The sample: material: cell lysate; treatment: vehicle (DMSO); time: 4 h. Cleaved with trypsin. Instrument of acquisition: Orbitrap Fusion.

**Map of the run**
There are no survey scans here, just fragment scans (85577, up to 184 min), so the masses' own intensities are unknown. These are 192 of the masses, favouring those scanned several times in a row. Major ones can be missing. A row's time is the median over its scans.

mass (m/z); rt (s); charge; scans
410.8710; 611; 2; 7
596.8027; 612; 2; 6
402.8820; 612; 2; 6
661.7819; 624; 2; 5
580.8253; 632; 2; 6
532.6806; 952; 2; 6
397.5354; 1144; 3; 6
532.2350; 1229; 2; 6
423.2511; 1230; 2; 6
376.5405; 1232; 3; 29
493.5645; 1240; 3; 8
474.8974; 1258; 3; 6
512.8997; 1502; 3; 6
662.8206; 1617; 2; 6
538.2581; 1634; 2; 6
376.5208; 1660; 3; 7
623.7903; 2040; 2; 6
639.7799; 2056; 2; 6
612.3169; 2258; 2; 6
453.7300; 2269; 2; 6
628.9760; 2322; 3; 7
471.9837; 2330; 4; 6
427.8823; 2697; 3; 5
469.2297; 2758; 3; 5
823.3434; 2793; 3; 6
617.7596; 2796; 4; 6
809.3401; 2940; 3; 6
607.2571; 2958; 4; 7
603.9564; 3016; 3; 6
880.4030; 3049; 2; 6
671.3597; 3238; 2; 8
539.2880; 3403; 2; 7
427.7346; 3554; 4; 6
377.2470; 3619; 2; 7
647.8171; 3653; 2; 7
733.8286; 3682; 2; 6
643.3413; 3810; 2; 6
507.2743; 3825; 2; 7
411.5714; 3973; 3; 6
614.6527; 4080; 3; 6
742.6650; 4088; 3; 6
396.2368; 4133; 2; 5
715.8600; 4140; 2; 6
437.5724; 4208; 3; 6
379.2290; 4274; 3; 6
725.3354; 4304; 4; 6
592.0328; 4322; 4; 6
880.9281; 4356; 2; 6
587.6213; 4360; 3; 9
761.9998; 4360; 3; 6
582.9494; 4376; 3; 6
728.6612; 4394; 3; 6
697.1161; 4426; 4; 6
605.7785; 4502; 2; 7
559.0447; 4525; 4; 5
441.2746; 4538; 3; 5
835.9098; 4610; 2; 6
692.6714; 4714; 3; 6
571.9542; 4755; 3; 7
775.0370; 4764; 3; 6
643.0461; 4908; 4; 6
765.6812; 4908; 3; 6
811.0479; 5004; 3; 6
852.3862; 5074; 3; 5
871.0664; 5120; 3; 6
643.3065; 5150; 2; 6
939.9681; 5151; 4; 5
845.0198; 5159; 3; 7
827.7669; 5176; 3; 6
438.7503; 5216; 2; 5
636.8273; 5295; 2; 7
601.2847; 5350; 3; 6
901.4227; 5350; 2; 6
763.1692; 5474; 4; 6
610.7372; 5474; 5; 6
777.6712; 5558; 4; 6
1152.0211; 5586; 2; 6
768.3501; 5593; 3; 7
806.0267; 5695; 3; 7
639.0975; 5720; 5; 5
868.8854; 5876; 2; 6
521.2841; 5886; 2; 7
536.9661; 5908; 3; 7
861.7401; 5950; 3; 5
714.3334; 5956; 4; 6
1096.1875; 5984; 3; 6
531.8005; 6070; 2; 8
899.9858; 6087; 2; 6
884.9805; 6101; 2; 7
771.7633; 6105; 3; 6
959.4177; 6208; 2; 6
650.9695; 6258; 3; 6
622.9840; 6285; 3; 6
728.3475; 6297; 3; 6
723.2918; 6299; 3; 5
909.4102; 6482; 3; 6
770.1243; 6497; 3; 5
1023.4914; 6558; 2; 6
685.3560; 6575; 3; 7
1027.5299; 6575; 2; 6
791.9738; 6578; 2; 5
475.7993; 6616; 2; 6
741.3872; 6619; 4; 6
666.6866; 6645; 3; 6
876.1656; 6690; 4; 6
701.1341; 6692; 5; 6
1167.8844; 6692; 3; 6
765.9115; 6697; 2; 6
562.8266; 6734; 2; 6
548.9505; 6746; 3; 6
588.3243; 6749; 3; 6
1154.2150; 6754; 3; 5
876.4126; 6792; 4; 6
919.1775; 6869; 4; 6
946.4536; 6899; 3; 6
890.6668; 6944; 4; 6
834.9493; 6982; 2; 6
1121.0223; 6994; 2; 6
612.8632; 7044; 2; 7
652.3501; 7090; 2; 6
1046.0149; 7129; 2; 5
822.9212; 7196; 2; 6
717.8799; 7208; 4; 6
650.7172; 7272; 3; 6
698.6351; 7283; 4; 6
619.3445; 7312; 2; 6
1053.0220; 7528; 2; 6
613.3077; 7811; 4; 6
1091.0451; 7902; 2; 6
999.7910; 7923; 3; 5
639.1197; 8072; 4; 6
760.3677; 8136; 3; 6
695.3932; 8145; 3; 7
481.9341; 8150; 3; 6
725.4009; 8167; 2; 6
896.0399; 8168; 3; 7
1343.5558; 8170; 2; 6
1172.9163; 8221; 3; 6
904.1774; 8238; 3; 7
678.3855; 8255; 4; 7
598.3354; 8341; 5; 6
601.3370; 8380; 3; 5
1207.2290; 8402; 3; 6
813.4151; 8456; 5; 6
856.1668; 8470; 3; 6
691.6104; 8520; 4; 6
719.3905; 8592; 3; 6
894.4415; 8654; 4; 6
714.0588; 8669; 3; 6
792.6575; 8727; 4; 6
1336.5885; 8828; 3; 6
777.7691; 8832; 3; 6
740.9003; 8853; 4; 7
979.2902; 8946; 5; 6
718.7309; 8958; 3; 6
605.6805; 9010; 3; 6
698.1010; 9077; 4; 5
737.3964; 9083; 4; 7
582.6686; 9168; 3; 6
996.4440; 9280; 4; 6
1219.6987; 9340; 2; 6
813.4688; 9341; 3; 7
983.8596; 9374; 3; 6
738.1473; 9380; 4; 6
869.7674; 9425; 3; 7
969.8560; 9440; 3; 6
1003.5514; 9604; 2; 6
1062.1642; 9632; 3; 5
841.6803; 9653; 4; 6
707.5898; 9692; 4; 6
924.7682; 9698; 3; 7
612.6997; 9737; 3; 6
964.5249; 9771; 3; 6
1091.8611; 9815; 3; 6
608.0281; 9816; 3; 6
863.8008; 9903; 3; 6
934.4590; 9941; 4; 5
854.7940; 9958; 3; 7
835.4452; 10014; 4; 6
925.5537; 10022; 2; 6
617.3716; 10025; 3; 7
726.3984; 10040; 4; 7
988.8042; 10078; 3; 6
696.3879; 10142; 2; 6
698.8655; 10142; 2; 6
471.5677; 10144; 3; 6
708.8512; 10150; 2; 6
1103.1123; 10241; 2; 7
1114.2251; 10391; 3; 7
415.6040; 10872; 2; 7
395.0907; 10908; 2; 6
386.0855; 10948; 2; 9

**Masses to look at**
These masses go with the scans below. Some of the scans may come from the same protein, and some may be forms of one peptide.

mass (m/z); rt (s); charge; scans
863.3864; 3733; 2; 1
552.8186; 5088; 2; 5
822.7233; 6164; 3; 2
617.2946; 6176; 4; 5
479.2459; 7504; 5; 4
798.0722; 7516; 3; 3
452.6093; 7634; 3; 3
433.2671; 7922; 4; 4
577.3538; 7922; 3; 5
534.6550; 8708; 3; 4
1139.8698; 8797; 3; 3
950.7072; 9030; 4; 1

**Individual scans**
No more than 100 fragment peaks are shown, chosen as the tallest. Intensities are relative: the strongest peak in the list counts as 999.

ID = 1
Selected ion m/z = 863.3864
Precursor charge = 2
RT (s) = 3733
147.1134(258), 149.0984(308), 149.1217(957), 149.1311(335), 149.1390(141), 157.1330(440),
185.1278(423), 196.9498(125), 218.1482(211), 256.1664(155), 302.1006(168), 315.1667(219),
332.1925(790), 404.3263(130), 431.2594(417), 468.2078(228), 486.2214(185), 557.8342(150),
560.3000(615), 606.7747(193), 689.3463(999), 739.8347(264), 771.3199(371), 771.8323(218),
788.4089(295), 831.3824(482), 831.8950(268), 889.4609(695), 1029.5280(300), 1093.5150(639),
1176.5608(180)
Matched peaks:
ion	m/z
y1	147.1134
a2	157.1330
b2	185.1278
y2	218.1482
b3	256.1664
y3-NH3	315.1667
y3	332.1925
y4	431.2594
b5-H2O	468.2078
b5	486.2214
y5	560.3000
y6	689.3463
y14^2	771.3199
y7	788.4089
precursor-CH4SO^2	831.3824
y8	889.4609
y10	1093.5150
Leading candidate: ALADDM[Oxidation]GM[Oxidation]TVEEVNAK
Probability: 0.99

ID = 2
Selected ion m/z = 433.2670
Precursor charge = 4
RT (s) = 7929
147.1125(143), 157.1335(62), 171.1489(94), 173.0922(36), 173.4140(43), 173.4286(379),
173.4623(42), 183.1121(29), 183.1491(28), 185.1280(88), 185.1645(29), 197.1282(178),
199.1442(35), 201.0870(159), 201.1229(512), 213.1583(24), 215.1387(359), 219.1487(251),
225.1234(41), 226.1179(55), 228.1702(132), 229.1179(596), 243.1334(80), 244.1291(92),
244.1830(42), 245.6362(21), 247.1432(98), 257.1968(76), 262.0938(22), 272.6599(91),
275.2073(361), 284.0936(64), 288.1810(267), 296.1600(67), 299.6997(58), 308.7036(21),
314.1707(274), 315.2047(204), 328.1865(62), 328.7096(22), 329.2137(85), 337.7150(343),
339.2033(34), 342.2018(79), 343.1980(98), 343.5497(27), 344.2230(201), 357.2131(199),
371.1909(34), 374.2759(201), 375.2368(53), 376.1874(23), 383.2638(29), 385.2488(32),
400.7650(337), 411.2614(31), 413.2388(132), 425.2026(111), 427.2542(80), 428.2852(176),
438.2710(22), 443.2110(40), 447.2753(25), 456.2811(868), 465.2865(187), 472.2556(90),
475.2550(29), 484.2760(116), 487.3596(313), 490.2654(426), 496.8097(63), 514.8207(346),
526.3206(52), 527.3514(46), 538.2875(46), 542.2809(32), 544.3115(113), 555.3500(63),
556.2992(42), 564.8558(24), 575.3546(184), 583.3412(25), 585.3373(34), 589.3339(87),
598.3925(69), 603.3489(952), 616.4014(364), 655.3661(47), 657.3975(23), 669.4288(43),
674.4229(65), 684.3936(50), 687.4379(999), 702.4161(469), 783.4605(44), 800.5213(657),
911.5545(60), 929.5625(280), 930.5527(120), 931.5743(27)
Matched peaks:
ion	m/z
y1	147.1125
internal IA-CO	157.1335
internal VV-CO	171.1489
internal AE-CO	173.0922
internal IA	185.1280
internal IV-CO	185.1645
internal VV	199.1442
internal AE	201.0870
internal DI-CO	201.1229
internal IV	213.1583
internal EI-CO	215.1387
a2	219.1487
internal EI-H2O	225.1234
internal VK	228.1702
internal DI	229.1179
internal EI	243.1334
internal KD	244.1291
y4^2	244.1830
b4^2	245.6362
b2	247.1432
y2-H2O	257.1968
y2	275.2073
internal EIA-H2O	296.1600
y5-H2O^2	299.6997
y5^2	308.7036
internal EIA	314.1707
internal DIV	328.1865
internal VEI	342.2018
b6-NH3^2	343.1980
y9^3	343.5497
y6^2	344.2230
internal KDI	357.2131
y3	374.2759
b3	375.2368
y7^2	400.7650
internal VEIA	413.2388
internal DIVV	427.2542
internal EIAE	443.2110
y8-H2O^2	456.2811
y8^2	465.2865
b4-H2O	472.2556
y4	487.3596
b4	490.2654
y9^2	514.8207
y10-H2O^2	555.3500
a5	575.3546
b5-H2O	585.3373
y5-H2O	598.3925
b5	603.3489
y5	616.4014
y6-H2O	669.4288
a6	674.4229
y6	687.4379
b6	702.4161
b14-H2O^2	783.4605
y7	800.5213
y8-H2O	911.5545
y8	929.5625
Leading candidate: FVKDIVVEIAELVKK
Probability: 0.99

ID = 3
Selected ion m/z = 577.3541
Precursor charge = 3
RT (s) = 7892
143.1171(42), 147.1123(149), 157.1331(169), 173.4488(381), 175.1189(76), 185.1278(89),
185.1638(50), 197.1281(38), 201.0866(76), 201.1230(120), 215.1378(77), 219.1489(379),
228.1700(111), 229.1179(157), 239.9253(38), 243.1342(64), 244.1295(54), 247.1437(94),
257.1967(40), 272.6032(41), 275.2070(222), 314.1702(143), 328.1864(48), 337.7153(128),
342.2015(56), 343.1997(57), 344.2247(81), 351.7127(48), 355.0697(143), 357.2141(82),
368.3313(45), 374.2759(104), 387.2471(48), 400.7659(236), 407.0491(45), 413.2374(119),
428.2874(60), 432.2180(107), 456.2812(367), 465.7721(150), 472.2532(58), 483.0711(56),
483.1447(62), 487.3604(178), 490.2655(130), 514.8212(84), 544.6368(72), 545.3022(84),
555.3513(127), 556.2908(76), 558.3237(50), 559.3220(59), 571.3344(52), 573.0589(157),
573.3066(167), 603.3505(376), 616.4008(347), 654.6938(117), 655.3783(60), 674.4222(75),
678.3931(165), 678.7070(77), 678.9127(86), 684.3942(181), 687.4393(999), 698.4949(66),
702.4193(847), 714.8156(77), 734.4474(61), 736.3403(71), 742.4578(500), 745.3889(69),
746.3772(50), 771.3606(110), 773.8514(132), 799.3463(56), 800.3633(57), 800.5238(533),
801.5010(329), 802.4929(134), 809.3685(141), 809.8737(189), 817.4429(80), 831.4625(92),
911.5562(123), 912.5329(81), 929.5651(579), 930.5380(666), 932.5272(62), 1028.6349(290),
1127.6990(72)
The same neutral mass as scan 2, at another charge. The peaks in common include scan 2's y4, y5, y6, y6^2, y7, y7^2, y8 and y9^2.
Matched peaks:
ion	m/z
y1	147.1123
internal IA-CO	157.1331
internal IA	185.1278
internal AE	201.0866
internal DI-CO	201.1230
internal EI-CO	215.1378
a2	219.1489
internal VK	228.1700
internal DI	229.1179
internal EI	243.1342
internal KD	244.1295
b2	247.1437
y2-H2O	257.1967
y2	275.2070
internal EIA	314.1702
internal DIV	328.1864
internal VEI	342.2015
b6-NH3^2	343.1997
y6^2	344.2247
b6^2	351.7127
internal KDI	357.2141
y3	374.2759
y7^2	400.7659
internal VEIA	413.2374
y8-H2O^2	456.2812
b8^2	465.7721
b4-H2O	472.2532
y4	487.3604
b4	490.2655
y9^2	514.8212
y10-H2O^2	555.3513
b5	603.3505
y5	616.4008
a6	674.4222
y6	687.4393
b6	702.4193
y13^2	742.4578
y7	800.5238
y8-H2O	911.5562
y8	929.5651
b8	930.5380
y9	1028.6349
y10	1127.6990
Leading candidate: FVKDIVVEIAELVKK
Probability: 0.99

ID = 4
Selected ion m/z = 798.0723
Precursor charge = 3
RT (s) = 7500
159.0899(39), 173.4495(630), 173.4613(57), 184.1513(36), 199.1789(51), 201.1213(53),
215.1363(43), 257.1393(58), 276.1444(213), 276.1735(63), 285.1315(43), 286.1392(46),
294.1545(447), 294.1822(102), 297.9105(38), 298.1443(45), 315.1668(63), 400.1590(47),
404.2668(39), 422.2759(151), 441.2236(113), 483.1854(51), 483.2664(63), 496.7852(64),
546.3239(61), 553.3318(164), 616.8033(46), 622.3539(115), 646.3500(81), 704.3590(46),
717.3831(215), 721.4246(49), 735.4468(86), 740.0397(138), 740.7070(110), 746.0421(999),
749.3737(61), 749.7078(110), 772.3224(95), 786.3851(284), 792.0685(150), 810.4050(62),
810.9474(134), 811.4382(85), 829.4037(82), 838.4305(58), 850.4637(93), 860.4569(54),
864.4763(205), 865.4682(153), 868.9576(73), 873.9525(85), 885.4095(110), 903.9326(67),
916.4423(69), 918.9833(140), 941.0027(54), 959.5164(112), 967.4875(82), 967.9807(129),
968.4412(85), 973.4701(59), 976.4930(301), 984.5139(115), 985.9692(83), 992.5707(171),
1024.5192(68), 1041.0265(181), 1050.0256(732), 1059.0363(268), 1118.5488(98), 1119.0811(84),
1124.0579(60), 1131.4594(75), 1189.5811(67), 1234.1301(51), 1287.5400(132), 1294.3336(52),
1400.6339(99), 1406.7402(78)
Matched peaks:
ion	m/z
internal LT	215.1363
internal HF-CO	257.1393
b3-H2O	276.1444
internal HF	285.1315
b3	294.1545
y2	294.1822
internal HFD	400.1590
y3-H2O	404.2668
y3	422.2759
b4	441.2236
y8^2	496.7852
y9^2	553.3318
y5	622.3539
y6	735.4468
y19^3	746.0421
b7	772.3224
precursor-H2O^3	792.0685
y14^2	810.9474
b15^2	829.4037
y7	864.4763
b8	885.4095
y16^2	918.9833
y17-H2O^2	967.4875
y17-NH3^2	967.9807
b9-H2O	968.4412
y17^2	976.4930
b18^2	985.9692
y8	992.5707
b19-H2O^2	1041.0265
b19^2	1050.0256
y19^2	1118.5488
b12	1287.5400
b13	1400.6339
y12	1406.7402
Leading candidate: GVHFDTDLTADDLKELAEKFK
Probability: 0.99

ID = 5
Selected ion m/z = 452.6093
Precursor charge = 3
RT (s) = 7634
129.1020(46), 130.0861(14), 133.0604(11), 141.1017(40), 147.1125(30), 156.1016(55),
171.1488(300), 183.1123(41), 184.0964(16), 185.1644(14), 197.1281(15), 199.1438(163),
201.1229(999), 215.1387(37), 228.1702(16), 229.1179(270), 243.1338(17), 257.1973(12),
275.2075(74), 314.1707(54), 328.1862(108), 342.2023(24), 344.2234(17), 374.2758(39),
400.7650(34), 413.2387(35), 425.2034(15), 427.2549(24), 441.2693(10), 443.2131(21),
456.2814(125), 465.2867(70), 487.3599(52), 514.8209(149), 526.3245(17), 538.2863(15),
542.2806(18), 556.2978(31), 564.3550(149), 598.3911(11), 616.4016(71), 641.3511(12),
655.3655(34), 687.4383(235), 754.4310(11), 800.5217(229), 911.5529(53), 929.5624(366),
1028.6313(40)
Against scan 2, the neutral mass is about 374.23 Da lighter. Recurring here: that scan's y5, y6, y6^2, y7, y7^2, y8, y8^2 and y9^2. Shifted by that mass: that scan's b5 to 229.1179 (b2 here), b6 to 328.1862 (b3 here).
Matched peaks:
ion	m/z
y1-H2O	129.1020
y1-NH3	130.0861
y1	147.1125
internal VV-CO	171.1488
internal VV	199.1438
a2	201.1229
internal EI-CO	215.1387
internal VK	228.1702
b2	229.1179
internal EI	243.1338
y2-H2O	257.1973
y2	275.2075
internal EIA	314.1707
b3	328.1862
internal VEI	342.2023
y6^2	344.2234
y3	374.2758
y7^2	400.7650
internal VEIA	413.2387
b4	427.2549
internal IVVE	441.2693
internal EIAE	443.2131
y8-H2O^2	456.2814
y8^2	465.2867
y4	487.3599
y9^2	514.8209
b5-H2O	538.2863
b5	556.2978
y10^2	564.3550
y5-H2O	598.3911
y5	616.4016
y6	687.4383
y7	800.5217
y8-H2O	911.5529
y8	929.5624
y9	1028.6313
Leading candidate: DIVVEIAELVKK
Probability: 0.99

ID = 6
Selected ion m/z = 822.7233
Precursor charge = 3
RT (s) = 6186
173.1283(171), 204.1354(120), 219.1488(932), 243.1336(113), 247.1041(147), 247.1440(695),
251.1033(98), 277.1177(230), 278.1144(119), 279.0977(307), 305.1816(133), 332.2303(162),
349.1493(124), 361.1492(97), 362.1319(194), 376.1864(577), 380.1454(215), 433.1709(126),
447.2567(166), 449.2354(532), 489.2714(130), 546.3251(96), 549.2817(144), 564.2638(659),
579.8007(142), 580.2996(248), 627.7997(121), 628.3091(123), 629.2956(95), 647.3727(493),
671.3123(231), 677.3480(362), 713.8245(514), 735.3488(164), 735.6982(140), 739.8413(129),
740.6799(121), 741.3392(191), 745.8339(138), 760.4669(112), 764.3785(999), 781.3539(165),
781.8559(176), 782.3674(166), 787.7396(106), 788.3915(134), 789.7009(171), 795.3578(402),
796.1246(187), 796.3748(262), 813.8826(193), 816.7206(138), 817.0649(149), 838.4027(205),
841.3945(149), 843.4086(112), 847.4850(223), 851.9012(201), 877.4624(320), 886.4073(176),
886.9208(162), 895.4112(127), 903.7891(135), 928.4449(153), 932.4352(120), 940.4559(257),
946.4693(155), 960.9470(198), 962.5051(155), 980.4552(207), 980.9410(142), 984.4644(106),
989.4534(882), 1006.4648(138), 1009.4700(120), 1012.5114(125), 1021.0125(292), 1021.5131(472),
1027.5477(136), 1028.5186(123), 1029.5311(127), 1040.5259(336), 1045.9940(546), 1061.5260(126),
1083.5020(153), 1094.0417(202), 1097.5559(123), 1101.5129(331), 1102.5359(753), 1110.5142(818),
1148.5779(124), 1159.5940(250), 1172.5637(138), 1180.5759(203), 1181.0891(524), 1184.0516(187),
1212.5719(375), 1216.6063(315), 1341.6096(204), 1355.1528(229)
Matched peaks:
ion	m/z
y2	204.1354
a2	219.1488
internal EL	243.1336
b2	247.1440
internal FE	277.1177
y3	305.1816
b3	376.1864
y5	449.2354
b4	489.2714
y6	564.2638
b11^2	627.7997
y13^2	671.3123
y7	677.3480
b13^2	713.8245
y14^2	739.8413
y21^3	740.6799
y8	764.3785
y22^3	789.7009
b14^2	795.3578
precursor-H2O^3	816.7206
b15^2	851.9012
y9	877.4624
b16-H2O^2	886.4073
b16^2	895.4112
y17^2	932.4352
y18^2	960.9470
y19-H2O^2	980.4552
y19-NH3^2	980.9410
y19^2	989.4534
b18^2	1009.4700
y10	1040.5259
y20^2	1045.9940
y21-H2O^2	1101.5129
y21^2	1110.5142
y22^2	1184.0516
y12	1212.5719
y13	1341.6096
Leading candidate: VFELGGHTFHEGDYISLDGSTGK
Probability: 0.99
Probably co-isolated: YDTAQGGYAGVYGQGLHTVEAGEDSITVDGKK [z=4] - b2 279.0977, y3 332.2303, b3 380.1454, y4 447.2567, y5 546.3251, y6 647.3727, y8 847.4850, y11 1148.5779

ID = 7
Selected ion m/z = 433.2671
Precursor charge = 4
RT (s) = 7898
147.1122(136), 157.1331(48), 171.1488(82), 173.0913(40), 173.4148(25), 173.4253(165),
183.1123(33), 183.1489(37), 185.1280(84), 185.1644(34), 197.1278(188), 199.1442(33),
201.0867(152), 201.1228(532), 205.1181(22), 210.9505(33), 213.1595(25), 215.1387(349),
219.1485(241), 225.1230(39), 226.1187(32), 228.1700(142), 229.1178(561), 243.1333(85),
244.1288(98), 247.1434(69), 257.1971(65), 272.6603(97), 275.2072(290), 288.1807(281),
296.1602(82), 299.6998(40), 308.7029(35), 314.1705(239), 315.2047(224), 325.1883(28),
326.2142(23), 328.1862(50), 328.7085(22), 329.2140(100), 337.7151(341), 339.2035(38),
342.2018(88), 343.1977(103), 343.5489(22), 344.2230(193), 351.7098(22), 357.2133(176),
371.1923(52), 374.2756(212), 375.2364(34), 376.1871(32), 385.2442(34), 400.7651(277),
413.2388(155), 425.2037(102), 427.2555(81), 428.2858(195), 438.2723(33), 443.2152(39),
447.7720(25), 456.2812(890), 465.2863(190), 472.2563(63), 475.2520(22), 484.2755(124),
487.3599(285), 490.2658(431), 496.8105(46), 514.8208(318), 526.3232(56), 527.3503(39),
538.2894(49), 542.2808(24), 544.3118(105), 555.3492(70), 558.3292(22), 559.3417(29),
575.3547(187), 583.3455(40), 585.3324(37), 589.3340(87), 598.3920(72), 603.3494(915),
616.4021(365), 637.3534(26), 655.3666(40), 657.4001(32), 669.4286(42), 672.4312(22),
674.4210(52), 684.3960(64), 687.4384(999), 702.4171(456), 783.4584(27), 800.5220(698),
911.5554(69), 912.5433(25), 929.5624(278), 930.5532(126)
Same precursor as scan 2. Shared peaks include that scan's y6, y6^2, y7, y7^2, y8, y8^2, y9^2 and y9^3.
Matched peaks:
ion	m/z
y1	147.1122
internal IA-CO	157.1331
internal VV-CO	171.1488
internal AE-CO	173.0913
internal IA	185.1280
internal IV-CO	185.1644
internal VV	199.1442
internal AE	201.0867
internal DI-CO	201.1228
internal IV	213.1595
internal EI-CO	215.1387
a2	219.1485
internal EI-H2O	225.1230
internal VK	228.1700
internal DI	229.1178
internal EI	243.1333
internal KD	244.1288
b2	247.1434
y2-H2O	257.1971
y2	275.2072
internal EIA-H2O	296.1602
y5-H2O^2	299.6998
y5^2	308.7029
internal EIA	314.1705
internal DIV	328.1862
internal VEI	342.2018
b6-NH3^2	343.1977
y9^3	343.5489
y6^2	344.2230
b6^2	351.7098
internal KDI	357.2133
y3	374.2756
b3	375.2364
y7^2	400.7651
internal VEIA	413.2388
internal DIVV	427.2555
internal EIAE	443.2152
y8-H2O^2	456.2812
y8^2	465.2863
b4-H2O	472.2563
y4	487.3599
b4	490.2658
y9^2	514.8208
y10-H2O^2	555.3492
a5	575.3547
b5-H2O	585.3324
y5-H2O	598.3920
b5	603.3494
y5	616.4021
y6-H2O	669.4286
a6	674.4210
y6	687.4384
b6	702.4171
y7	800.5220
y8-H2O	911.5554
y8-NH3	912.5433
y8	929.5624
Leading candidate: FVKDIVVEIAELVKK
Probability: 0.99

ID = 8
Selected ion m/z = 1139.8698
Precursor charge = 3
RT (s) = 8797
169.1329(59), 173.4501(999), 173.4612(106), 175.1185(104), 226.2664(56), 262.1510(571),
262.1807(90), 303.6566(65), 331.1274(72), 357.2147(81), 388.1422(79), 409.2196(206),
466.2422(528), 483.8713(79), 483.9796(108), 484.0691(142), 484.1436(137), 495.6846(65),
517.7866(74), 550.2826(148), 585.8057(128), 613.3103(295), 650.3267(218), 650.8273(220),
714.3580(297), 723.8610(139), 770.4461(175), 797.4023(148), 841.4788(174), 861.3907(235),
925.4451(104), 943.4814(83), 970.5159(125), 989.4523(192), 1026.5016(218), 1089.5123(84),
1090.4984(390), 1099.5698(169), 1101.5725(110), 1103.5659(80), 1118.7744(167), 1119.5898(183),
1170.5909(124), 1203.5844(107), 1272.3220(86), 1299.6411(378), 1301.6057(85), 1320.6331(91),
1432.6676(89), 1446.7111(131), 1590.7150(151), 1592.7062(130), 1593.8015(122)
Matched peaks:
ion	m/z
y1	175.1185
y2	262.1510
internal TND	331.1274
b4	357.2147
y3	409.2196
y4	466.2422
b11^2	550.2826
b12^2	585.8057
y5	613.3103
b13^2	650.3267
b13^2 isotope	650.8273
y6	714.3580
b14^2	723.8610
b8	770.4461
b15^2	797.4023
b9	841.4788
y7	861.3907
b10	970.5159
y8	989.4523
y9-CH4SO	1026.5016
y9	1090.4984
b11	1099.5698
b12	1170.5909
y10	1203.5844
b13	1299.6411
y12	1432.6676
b14	1446.7111
y14	1590.7150
b15	1593.8015
Leading candidate: AALTADKVAEEAEFFSFGTNDLTQM[Oxidation]TFGFSR
Probability: 0.99

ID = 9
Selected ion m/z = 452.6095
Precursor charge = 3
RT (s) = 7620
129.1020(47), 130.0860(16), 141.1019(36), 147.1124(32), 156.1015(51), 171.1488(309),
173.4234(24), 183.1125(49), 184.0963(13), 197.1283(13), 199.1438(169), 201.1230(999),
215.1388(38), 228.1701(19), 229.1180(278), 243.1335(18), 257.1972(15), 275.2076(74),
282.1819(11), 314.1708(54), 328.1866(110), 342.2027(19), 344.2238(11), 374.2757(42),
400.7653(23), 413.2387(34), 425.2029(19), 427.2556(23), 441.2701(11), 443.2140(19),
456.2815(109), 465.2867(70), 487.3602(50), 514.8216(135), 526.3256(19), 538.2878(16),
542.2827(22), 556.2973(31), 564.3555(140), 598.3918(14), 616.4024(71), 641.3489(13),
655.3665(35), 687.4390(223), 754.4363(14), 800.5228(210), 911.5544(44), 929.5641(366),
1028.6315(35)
The same precursor as scan 5 and at about the same time. Recurring here: that scan's y6^2, y7, y7^2, y8, y8^2, y9, y9^2 and y10^2.
Matched peaks:
ion	m/z
y1-H2O	129.1020
y1-NH3	130.0860
y1	147.1124
internal VV-CO	171.1488
internal VV	199.1438
a2	201.1230
internal EI-CO	215.1388
internal VK	228.1701
b2	229.1180
internal EI	243.1335
y2-H2O	257.1972
y2	275.2076
internal EIA	314.1708
b3	328.1866
internal VEI	342.2027
y6^2	344.2238
y3	374.2757
y7^2	400.7653
internal VEIA	413.2387
b4	427.2556
internal IVVE	441.2701
internal EIAE	443.2140
y8-H2O^2	456.2815
y8^2	465.2867
y4	487.3602
y9^2	514.8216
b5-H2O	538.2878
b5	556.2973
y10^2	564.3555
y5-H2O	598.3918
y5	616.4024
y6	687.4390
y7	800.5228
y8-H2O	911.5544
y8	929.5641
y9	1028.6315
Leading candidate: DIVVEIAELVKK
Probability: 0.99

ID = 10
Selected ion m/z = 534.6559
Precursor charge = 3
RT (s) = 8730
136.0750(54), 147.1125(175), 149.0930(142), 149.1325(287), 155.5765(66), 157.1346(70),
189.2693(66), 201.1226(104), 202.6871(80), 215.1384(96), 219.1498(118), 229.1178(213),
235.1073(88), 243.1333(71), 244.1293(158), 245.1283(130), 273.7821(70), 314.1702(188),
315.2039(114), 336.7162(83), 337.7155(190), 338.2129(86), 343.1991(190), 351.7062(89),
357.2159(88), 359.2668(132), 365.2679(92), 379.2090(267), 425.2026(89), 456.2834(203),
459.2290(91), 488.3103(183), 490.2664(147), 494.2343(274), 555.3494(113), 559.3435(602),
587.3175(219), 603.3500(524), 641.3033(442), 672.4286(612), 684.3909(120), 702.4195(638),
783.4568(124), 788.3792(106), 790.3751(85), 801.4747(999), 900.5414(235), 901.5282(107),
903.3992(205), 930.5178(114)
Compared with scan 2, the neutral mass is about 128.09 Da lighter. Shared peaks include that scan's b4, b5, b6 and y1. Moved by the same mass, divided by the ion's charge: scan 2's y4 to 359.2668 (y3 here), y5 to 488.3103 (y4 here), y6 to 559.3435 (y5 here), y7 to 672.4286 (y6 here), y7^2 to 336.7162 (y6^2 here).
Matched peaks:
ion	m/z
y1	147.1125
internal DI-CO	201.1226
internal EI-CO	215.1384
a2	219.1498
internal DI	229.1178
internal EI	243.1333
internal KD	244.1293
internal EIA	314.1702
y6^2	336.7162
b6-NH3^2	343.1991
internal KDI	357.2159
y3	359.2668
internal VKDI	456.2834
y4	488.3103
b4	490.2664
y5	559.3435
b5	603.3500
y6	672.4286
b6	702.4195
y7-H2O	783.4568
b7	801.4747
y8	900.5414
b8	930.5178
Leading candidate: FVKDIVVEIAELVK
Probability: 0.99

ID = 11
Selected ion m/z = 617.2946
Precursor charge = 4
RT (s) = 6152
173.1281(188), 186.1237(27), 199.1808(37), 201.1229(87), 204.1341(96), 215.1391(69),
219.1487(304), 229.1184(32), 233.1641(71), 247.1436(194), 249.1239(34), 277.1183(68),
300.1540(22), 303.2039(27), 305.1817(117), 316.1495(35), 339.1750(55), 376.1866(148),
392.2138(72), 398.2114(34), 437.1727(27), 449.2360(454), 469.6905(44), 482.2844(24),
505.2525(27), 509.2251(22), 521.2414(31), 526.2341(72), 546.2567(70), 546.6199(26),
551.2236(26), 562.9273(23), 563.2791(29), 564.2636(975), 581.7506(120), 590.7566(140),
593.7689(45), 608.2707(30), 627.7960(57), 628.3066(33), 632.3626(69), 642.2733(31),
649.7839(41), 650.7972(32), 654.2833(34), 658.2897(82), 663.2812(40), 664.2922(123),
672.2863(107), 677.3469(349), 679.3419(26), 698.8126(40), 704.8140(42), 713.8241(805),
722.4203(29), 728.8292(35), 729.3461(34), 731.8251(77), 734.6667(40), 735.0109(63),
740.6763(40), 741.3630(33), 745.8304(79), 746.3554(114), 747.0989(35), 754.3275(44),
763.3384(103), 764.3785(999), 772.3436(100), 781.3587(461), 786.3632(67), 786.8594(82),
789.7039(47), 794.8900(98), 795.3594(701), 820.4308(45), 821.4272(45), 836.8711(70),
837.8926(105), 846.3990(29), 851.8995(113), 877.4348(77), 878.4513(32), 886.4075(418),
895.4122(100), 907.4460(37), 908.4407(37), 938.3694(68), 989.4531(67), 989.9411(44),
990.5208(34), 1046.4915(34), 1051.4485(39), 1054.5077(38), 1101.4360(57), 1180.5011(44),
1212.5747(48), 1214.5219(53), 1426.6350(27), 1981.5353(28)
The same neutral mass as scan 6, in a different charge state. Shared peaks include scan 6's y5, y6, y7, y8, y12, y19^2, y21^3 and y22^3.
Matched peaks:
ion	m/z
internal IS-CO	173.1281
y2-H2O	186.1237
internal IS	201.1229
y2	204.1341
a2	219.1487
internal LD	229.1184
b2	247.1436
internal TF	249.1239
internal FE	277.1183
internal ELG	300.1540
y3	305.1817
internal SLD	316.1495
y7^2	339.1750
b3	376.1866
y4	392.2138
y5	449.2360
y6-H2O	546.2567
b10^2	563.2791
y6	564.2636
b11^2	627.7960
y7	677.3469
b13-H2O^2	704.8140
b13^2	713.8241
y21^3	740.6763
y8	764.3785
y22^3	789.7039
b14^2	795.3594
b15^2	851.8995
b16-H2O^2	886.4075
b16^2	895.4122
y19^2	989.4531
y12	1212.5747
b13	1426.6350
Leading candidate: VFELGGHTFHEGDYISLDGSTGK
Probability: 0.99

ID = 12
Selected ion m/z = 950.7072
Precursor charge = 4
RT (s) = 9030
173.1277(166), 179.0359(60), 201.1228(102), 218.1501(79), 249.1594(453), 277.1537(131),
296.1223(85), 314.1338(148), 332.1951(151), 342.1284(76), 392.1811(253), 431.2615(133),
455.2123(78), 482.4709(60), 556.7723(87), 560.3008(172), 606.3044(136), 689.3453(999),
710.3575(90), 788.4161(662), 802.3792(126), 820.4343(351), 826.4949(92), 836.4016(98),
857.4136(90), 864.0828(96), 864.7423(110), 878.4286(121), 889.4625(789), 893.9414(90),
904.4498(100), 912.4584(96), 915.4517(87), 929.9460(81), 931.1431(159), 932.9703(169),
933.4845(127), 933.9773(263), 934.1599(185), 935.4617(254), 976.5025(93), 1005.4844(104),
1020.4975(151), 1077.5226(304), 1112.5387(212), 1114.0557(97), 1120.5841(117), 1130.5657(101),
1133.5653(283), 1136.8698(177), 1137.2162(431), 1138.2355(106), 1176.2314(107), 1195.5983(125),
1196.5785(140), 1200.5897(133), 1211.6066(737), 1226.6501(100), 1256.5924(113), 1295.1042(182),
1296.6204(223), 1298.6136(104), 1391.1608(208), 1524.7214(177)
Against scan 1, the neutral mass is about 2074.04 Da heavier. Recurring here: that scan's y2, y3, y4, y5, y6, y7 and y8.
Matched peaks:
ion	m/z
y2-NH3	201.1228
y2	218.1501
a2	249.1594
b2	277.1537
internal PTD-H2O	296.1223
internal PTD	314.1338
y3	332.1951
internal DPE	342.1284
b3	392.1811
y4	431.2615
internal PEDI	455.2123
b9^2	556.7723
y5	560.3008
b10^2	606.3044
y6	689.3453
y7	788.4161
b14-H2O^2	802.3792
b23^3	864.7423
y8	889.4625
y9	1020.4975
y10	1077.5226
b9	1112.5387
y31^3	1136.8698
b10	1211.6066
y24^2	1295.1042
b23^2	1296.6204
b13	1524.7214
Leading candidate: YLDPPLHEFVPTDPEDIKALADDMGMTVEEVNAK
Probability: 0.90

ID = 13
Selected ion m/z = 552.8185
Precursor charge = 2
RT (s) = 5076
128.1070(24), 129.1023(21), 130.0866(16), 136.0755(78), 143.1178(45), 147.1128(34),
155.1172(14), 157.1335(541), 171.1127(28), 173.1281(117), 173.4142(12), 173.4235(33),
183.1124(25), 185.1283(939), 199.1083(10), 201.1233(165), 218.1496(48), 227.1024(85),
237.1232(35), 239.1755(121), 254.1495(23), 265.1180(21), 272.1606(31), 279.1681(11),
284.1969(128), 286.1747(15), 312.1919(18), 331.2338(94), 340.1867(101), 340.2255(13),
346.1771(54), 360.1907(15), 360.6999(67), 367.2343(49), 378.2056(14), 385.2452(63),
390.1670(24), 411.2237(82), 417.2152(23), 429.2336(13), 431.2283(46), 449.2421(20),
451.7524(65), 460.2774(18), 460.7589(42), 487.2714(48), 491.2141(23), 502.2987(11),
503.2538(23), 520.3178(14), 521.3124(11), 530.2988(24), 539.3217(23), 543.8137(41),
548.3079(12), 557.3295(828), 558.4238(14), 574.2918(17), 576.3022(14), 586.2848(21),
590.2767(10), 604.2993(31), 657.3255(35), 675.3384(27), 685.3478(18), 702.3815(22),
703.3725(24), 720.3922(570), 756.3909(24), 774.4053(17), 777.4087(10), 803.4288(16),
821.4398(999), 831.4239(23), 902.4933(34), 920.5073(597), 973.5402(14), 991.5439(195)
Matched peaks:
ion	m/z
y1-H2O	129.1023
y1-NH3	130.0866
imm Y	136.0755
internal AV-CO	143.1178
y1	147.1128
a2	157.1335
internal AV	171.1127
b2	185.1283
internal PE-CO	199.1083
y2-NH3	201.1233
y2	218.1496
internal PE	227.1024
internal TY-CO	237.1232
internal AVT-H2O	254.1495
internal TY	265.1180
internal AVT	272.1606
y5^2	279.1681
b3	284.1969
y3	331.2338
internal PEI	340.1867
y6^2	360.6999
b4-H2O	367.2343
b4	385.2452
internal YPE	390.1670
y7^2	411.2237
y8-H2O^2	451.7524
y4	460.2774
y8^2	460.7589
y9-H2O^2	487.2714
internal TYPE	491.2141
internal YPEI	503.2538
b5-H2O	530.2988
y5-H2O	539.3217
precursor-H2O^2	543.8137
b5	548.3079
y5	557.3295
y6-H2O	702.3815
y6-NH3	703.3725
y6	720.3922
b7-H2O	756.3909
b7	774.4053
y7-H2O	803.4288
y7	821.4398
y8-H2O	902.4933
y8	920.5073
y9-H2O	973.5402
y9	991.5439
Leading candidate: LAVTYPEIAK
Probability: 0.99

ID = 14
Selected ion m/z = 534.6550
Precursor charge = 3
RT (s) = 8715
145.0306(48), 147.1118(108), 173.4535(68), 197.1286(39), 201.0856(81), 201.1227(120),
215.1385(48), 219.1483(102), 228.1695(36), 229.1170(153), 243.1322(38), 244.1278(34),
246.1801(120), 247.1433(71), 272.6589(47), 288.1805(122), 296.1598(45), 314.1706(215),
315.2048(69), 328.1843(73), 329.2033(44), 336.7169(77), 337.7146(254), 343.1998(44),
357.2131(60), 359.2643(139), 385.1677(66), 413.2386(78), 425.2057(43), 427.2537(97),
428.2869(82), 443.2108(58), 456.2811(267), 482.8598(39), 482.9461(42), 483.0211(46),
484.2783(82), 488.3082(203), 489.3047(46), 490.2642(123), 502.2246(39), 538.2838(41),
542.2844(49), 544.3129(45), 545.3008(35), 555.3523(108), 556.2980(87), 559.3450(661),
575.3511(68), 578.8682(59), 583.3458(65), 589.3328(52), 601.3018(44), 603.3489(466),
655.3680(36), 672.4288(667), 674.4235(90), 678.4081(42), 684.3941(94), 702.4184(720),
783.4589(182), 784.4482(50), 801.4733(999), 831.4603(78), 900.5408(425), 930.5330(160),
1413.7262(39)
The same precursor as scan 10 and at about the same time. Recurring here: scan 10's b8, y1, y3, y4, y5, y6, y6^2 and y8.
Matched peaks:
ion	m/z
y1	147.1118
internal AE	201.0856
internal DI-CO	201.1227
internal EI-CO	215.1385
a2	219.1483
y2-H2O	228.1695
internal DI	229.1170
internal EI	243.1322
internal KD	244.1278
y2	246.1801
b2	247.1433
internal EIA-H2O	296.1598
internal EIA	314.1706
internal DIV	328.1843
y6^2	336.7169
b6-NH3^2	343.1998
internal KDI	357.2131
y3	359.2643
internal VEIA	413.2386
internal DIVV	427.2537
internal EIAE	443.2108
internal VKDI	456.2811
y4	488.3082
b4	490.2642
y5	559.3450
a5	575.3511
b5	603.3489
y6	672.4288
a6	674.4235
y12^2	678.4081
b6	702.4184
y7-H2O	783.4589
b7-NH3	784.4482
b7	801.4733
y8	900.5408
b8	930.5330
Leading candidate: FVKDIVVEIAELVK
Probability: 0.99

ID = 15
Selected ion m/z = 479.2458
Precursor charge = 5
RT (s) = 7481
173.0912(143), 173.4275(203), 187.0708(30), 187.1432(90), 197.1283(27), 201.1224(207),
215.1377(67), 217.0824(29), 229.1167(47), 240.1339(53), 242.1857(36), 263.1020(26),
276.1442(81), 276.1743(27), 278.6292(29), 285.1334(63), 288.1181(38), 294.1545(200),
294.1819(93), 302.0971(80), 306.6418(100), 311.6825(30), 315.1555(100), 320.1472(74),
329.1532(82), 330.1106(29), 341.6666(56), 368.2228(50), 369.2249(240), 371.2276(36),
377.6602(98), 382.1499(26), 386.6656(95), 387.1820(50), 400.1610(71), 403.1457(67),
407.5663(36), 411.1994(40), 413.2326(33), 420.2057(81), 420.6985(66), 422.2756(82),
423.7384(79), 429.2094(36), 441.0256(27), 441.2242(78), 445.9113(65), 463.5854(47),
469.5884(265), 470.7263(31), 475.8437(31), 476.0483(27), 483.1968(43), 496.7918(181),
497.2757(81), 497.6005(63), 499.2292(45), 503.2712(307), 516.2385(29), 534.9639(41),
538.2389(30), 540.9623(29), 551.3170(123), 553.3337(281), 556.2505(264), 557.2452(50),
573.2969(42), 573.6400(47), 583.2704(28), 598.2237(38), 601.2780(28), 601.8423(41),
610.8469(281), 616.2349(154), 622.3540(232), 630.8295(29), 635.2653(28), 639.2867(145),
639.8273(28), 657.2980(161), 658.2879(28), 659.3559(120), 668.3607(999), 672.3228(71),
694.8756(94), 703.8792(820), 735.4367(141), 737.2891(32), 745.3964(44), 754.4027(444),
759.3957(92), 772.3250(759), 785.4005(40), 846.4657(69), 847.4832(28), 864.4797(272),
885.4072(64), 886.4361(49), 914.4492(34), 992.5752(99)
The same neutral mass as scan 4, at another charge and at about the same time. Shared peaks include that scan's y2, y3, y5, y6, y7, y8, y8^2 and y9^2.
Matched peaks:
ion	m/z
internal TA	173.0912
internal AD	187.0708
internal LT-CO	187.1432
internal LT-H2O	197.1283
internal DL-CO	201.1224
internal LT	215.1377
internal DT	217.0824
internal DL	229.1167
internal LK	242.1857
internal FD	263.1020
b3-H2O	276.1442
b5^2	278.6292
internal HF	285.1334
internal TAD	288.1181
b3	294.1545
y2	294.1819
internal ADD	302.0971
y5^2	311.6825
b6-H2O^2	320.1472
b6^2	329.1532
y6^2	368.2228
y9^3	369.2249
internal LKE	371.2276
b7-H2O^2	377.6602
b7^2	386.6656
internal HFD	400.1610
internal TADD	403.1457
y10^3	407.5663
y3	422.2756
y7-H2O^2	423.7384
b4	441.2242
y11^3	445.9113
y12^3	469.5884
precursor-NH3^5	475.8437
precursor-NH3^5 isotope	476.0483
y8^2	496.7918
internal VHFD	499.2292
y13^3	503.2712
b5-H2O	538.2389
y14^3	540.9623
y4	551.3170
y9^2	553.3337
b5	556.2505
y10-H2O^2	601.8423
y10^2	610.8469
y5	622.3540
b12-H2O^2	635.2653
b6-H2O	639.2867
b6	657.2980
y11-H2O^2	659.3559
y11^2	668.3607
y12-H2O^2	694.8756
y12^2	703.8792
y6	735.4367
y13-H2O^2	745.3964
y13^2	754.4027
b7	772.3250
y7-H2O	846.4657
y7	864.4797
b8	885.4072
y8	992.5752
Leading candidate: GVHFDTDLTADDLKELAEKFK
Probability: 0.99

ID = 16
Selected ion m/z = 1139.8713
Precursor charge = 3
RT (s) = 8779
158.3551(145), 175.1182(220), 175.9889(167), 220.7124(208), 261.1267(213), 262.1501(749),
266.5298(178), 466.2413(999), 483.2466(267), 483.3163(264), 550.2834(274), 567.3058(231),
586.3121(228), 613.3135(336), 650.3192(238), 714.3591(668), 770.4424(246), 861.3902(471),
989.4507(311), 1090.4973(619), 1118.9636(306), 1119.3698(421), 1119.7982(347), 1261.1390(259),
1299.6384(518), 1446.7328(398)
The same precursor as scan 8 and at about the same time. The peaks in common include that scan's y1, y2, y4, y5, y6, y7, y8 and y9.
Matched peaks:
ion	m/z
y1	175.1182
y2	262.1501
y4	466.2413
b11^2	550.2834
y5	613.3135
b13^2	650.3192
y6	714.3591
b8	770.4424
y7	861.3902
y8	989.4507
y9	1090.4973
b13	1299.6384
Leading candidate: AALTADKVAEEAEFFSFGTNDLTQM[Oxidation]TFGFSR
Probability: 0.90

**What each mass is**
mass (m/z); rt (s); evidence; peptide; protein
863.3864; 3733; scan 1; ALADDM[Oxidation]GM[Oxidation]TVEEVNAK; a variant or close relative of ppdK
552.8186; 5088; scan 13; LAVTYPEIAK; a variant or close relative of ppdK
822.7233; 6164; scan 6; VFELGGHTFHEGDYISLDGSTGK; a variant or close relative of ppdK
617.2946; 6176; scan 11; VFELGGHTFHEGDYISLDGSTGK; a variant or close relative of ppdK
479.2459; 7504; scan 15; GVHFDTDLTADDLKELAEKFK; a variant or close relative of ppdK
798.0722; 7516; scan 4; GVHFDTDLTADDLKELAEKFK; a variant or close relative of ppdK
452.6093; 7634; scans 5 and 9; DIVVEIAELVKK; a variant or close relative of ppdK
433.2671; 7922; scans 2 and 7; FVKDIVVEIAELVKK; a variant or close relative of ppdK
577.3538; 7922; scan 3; FVKDIVVEIAELVKK; a variant or close relative of ppdK
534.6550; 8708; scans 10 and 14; FVKDIVVEIAELVK; a variant or close relative of ppdK
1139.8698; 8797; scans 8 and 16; AALTADKVAEEAEFFSFGTNDLTQM[Oxidation]TFGFSR; a variant or close relative of ppdK
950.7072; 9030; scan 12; YLDPPLHEFVPTDPEDIKALADDMGMTVEEVNAK; a variant or close relative of ppdK

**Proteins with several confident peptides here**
- Scans 1, 2, 3, 4, 5, 6, 7, 8, 9, 10, 11, 12, 13, 14, 15 and 16: 9 peptides of Pyruvate, phosphate dikinase (ppdK, A0A3E2VQK9, Enterocloster citroniae) or of its close relatives.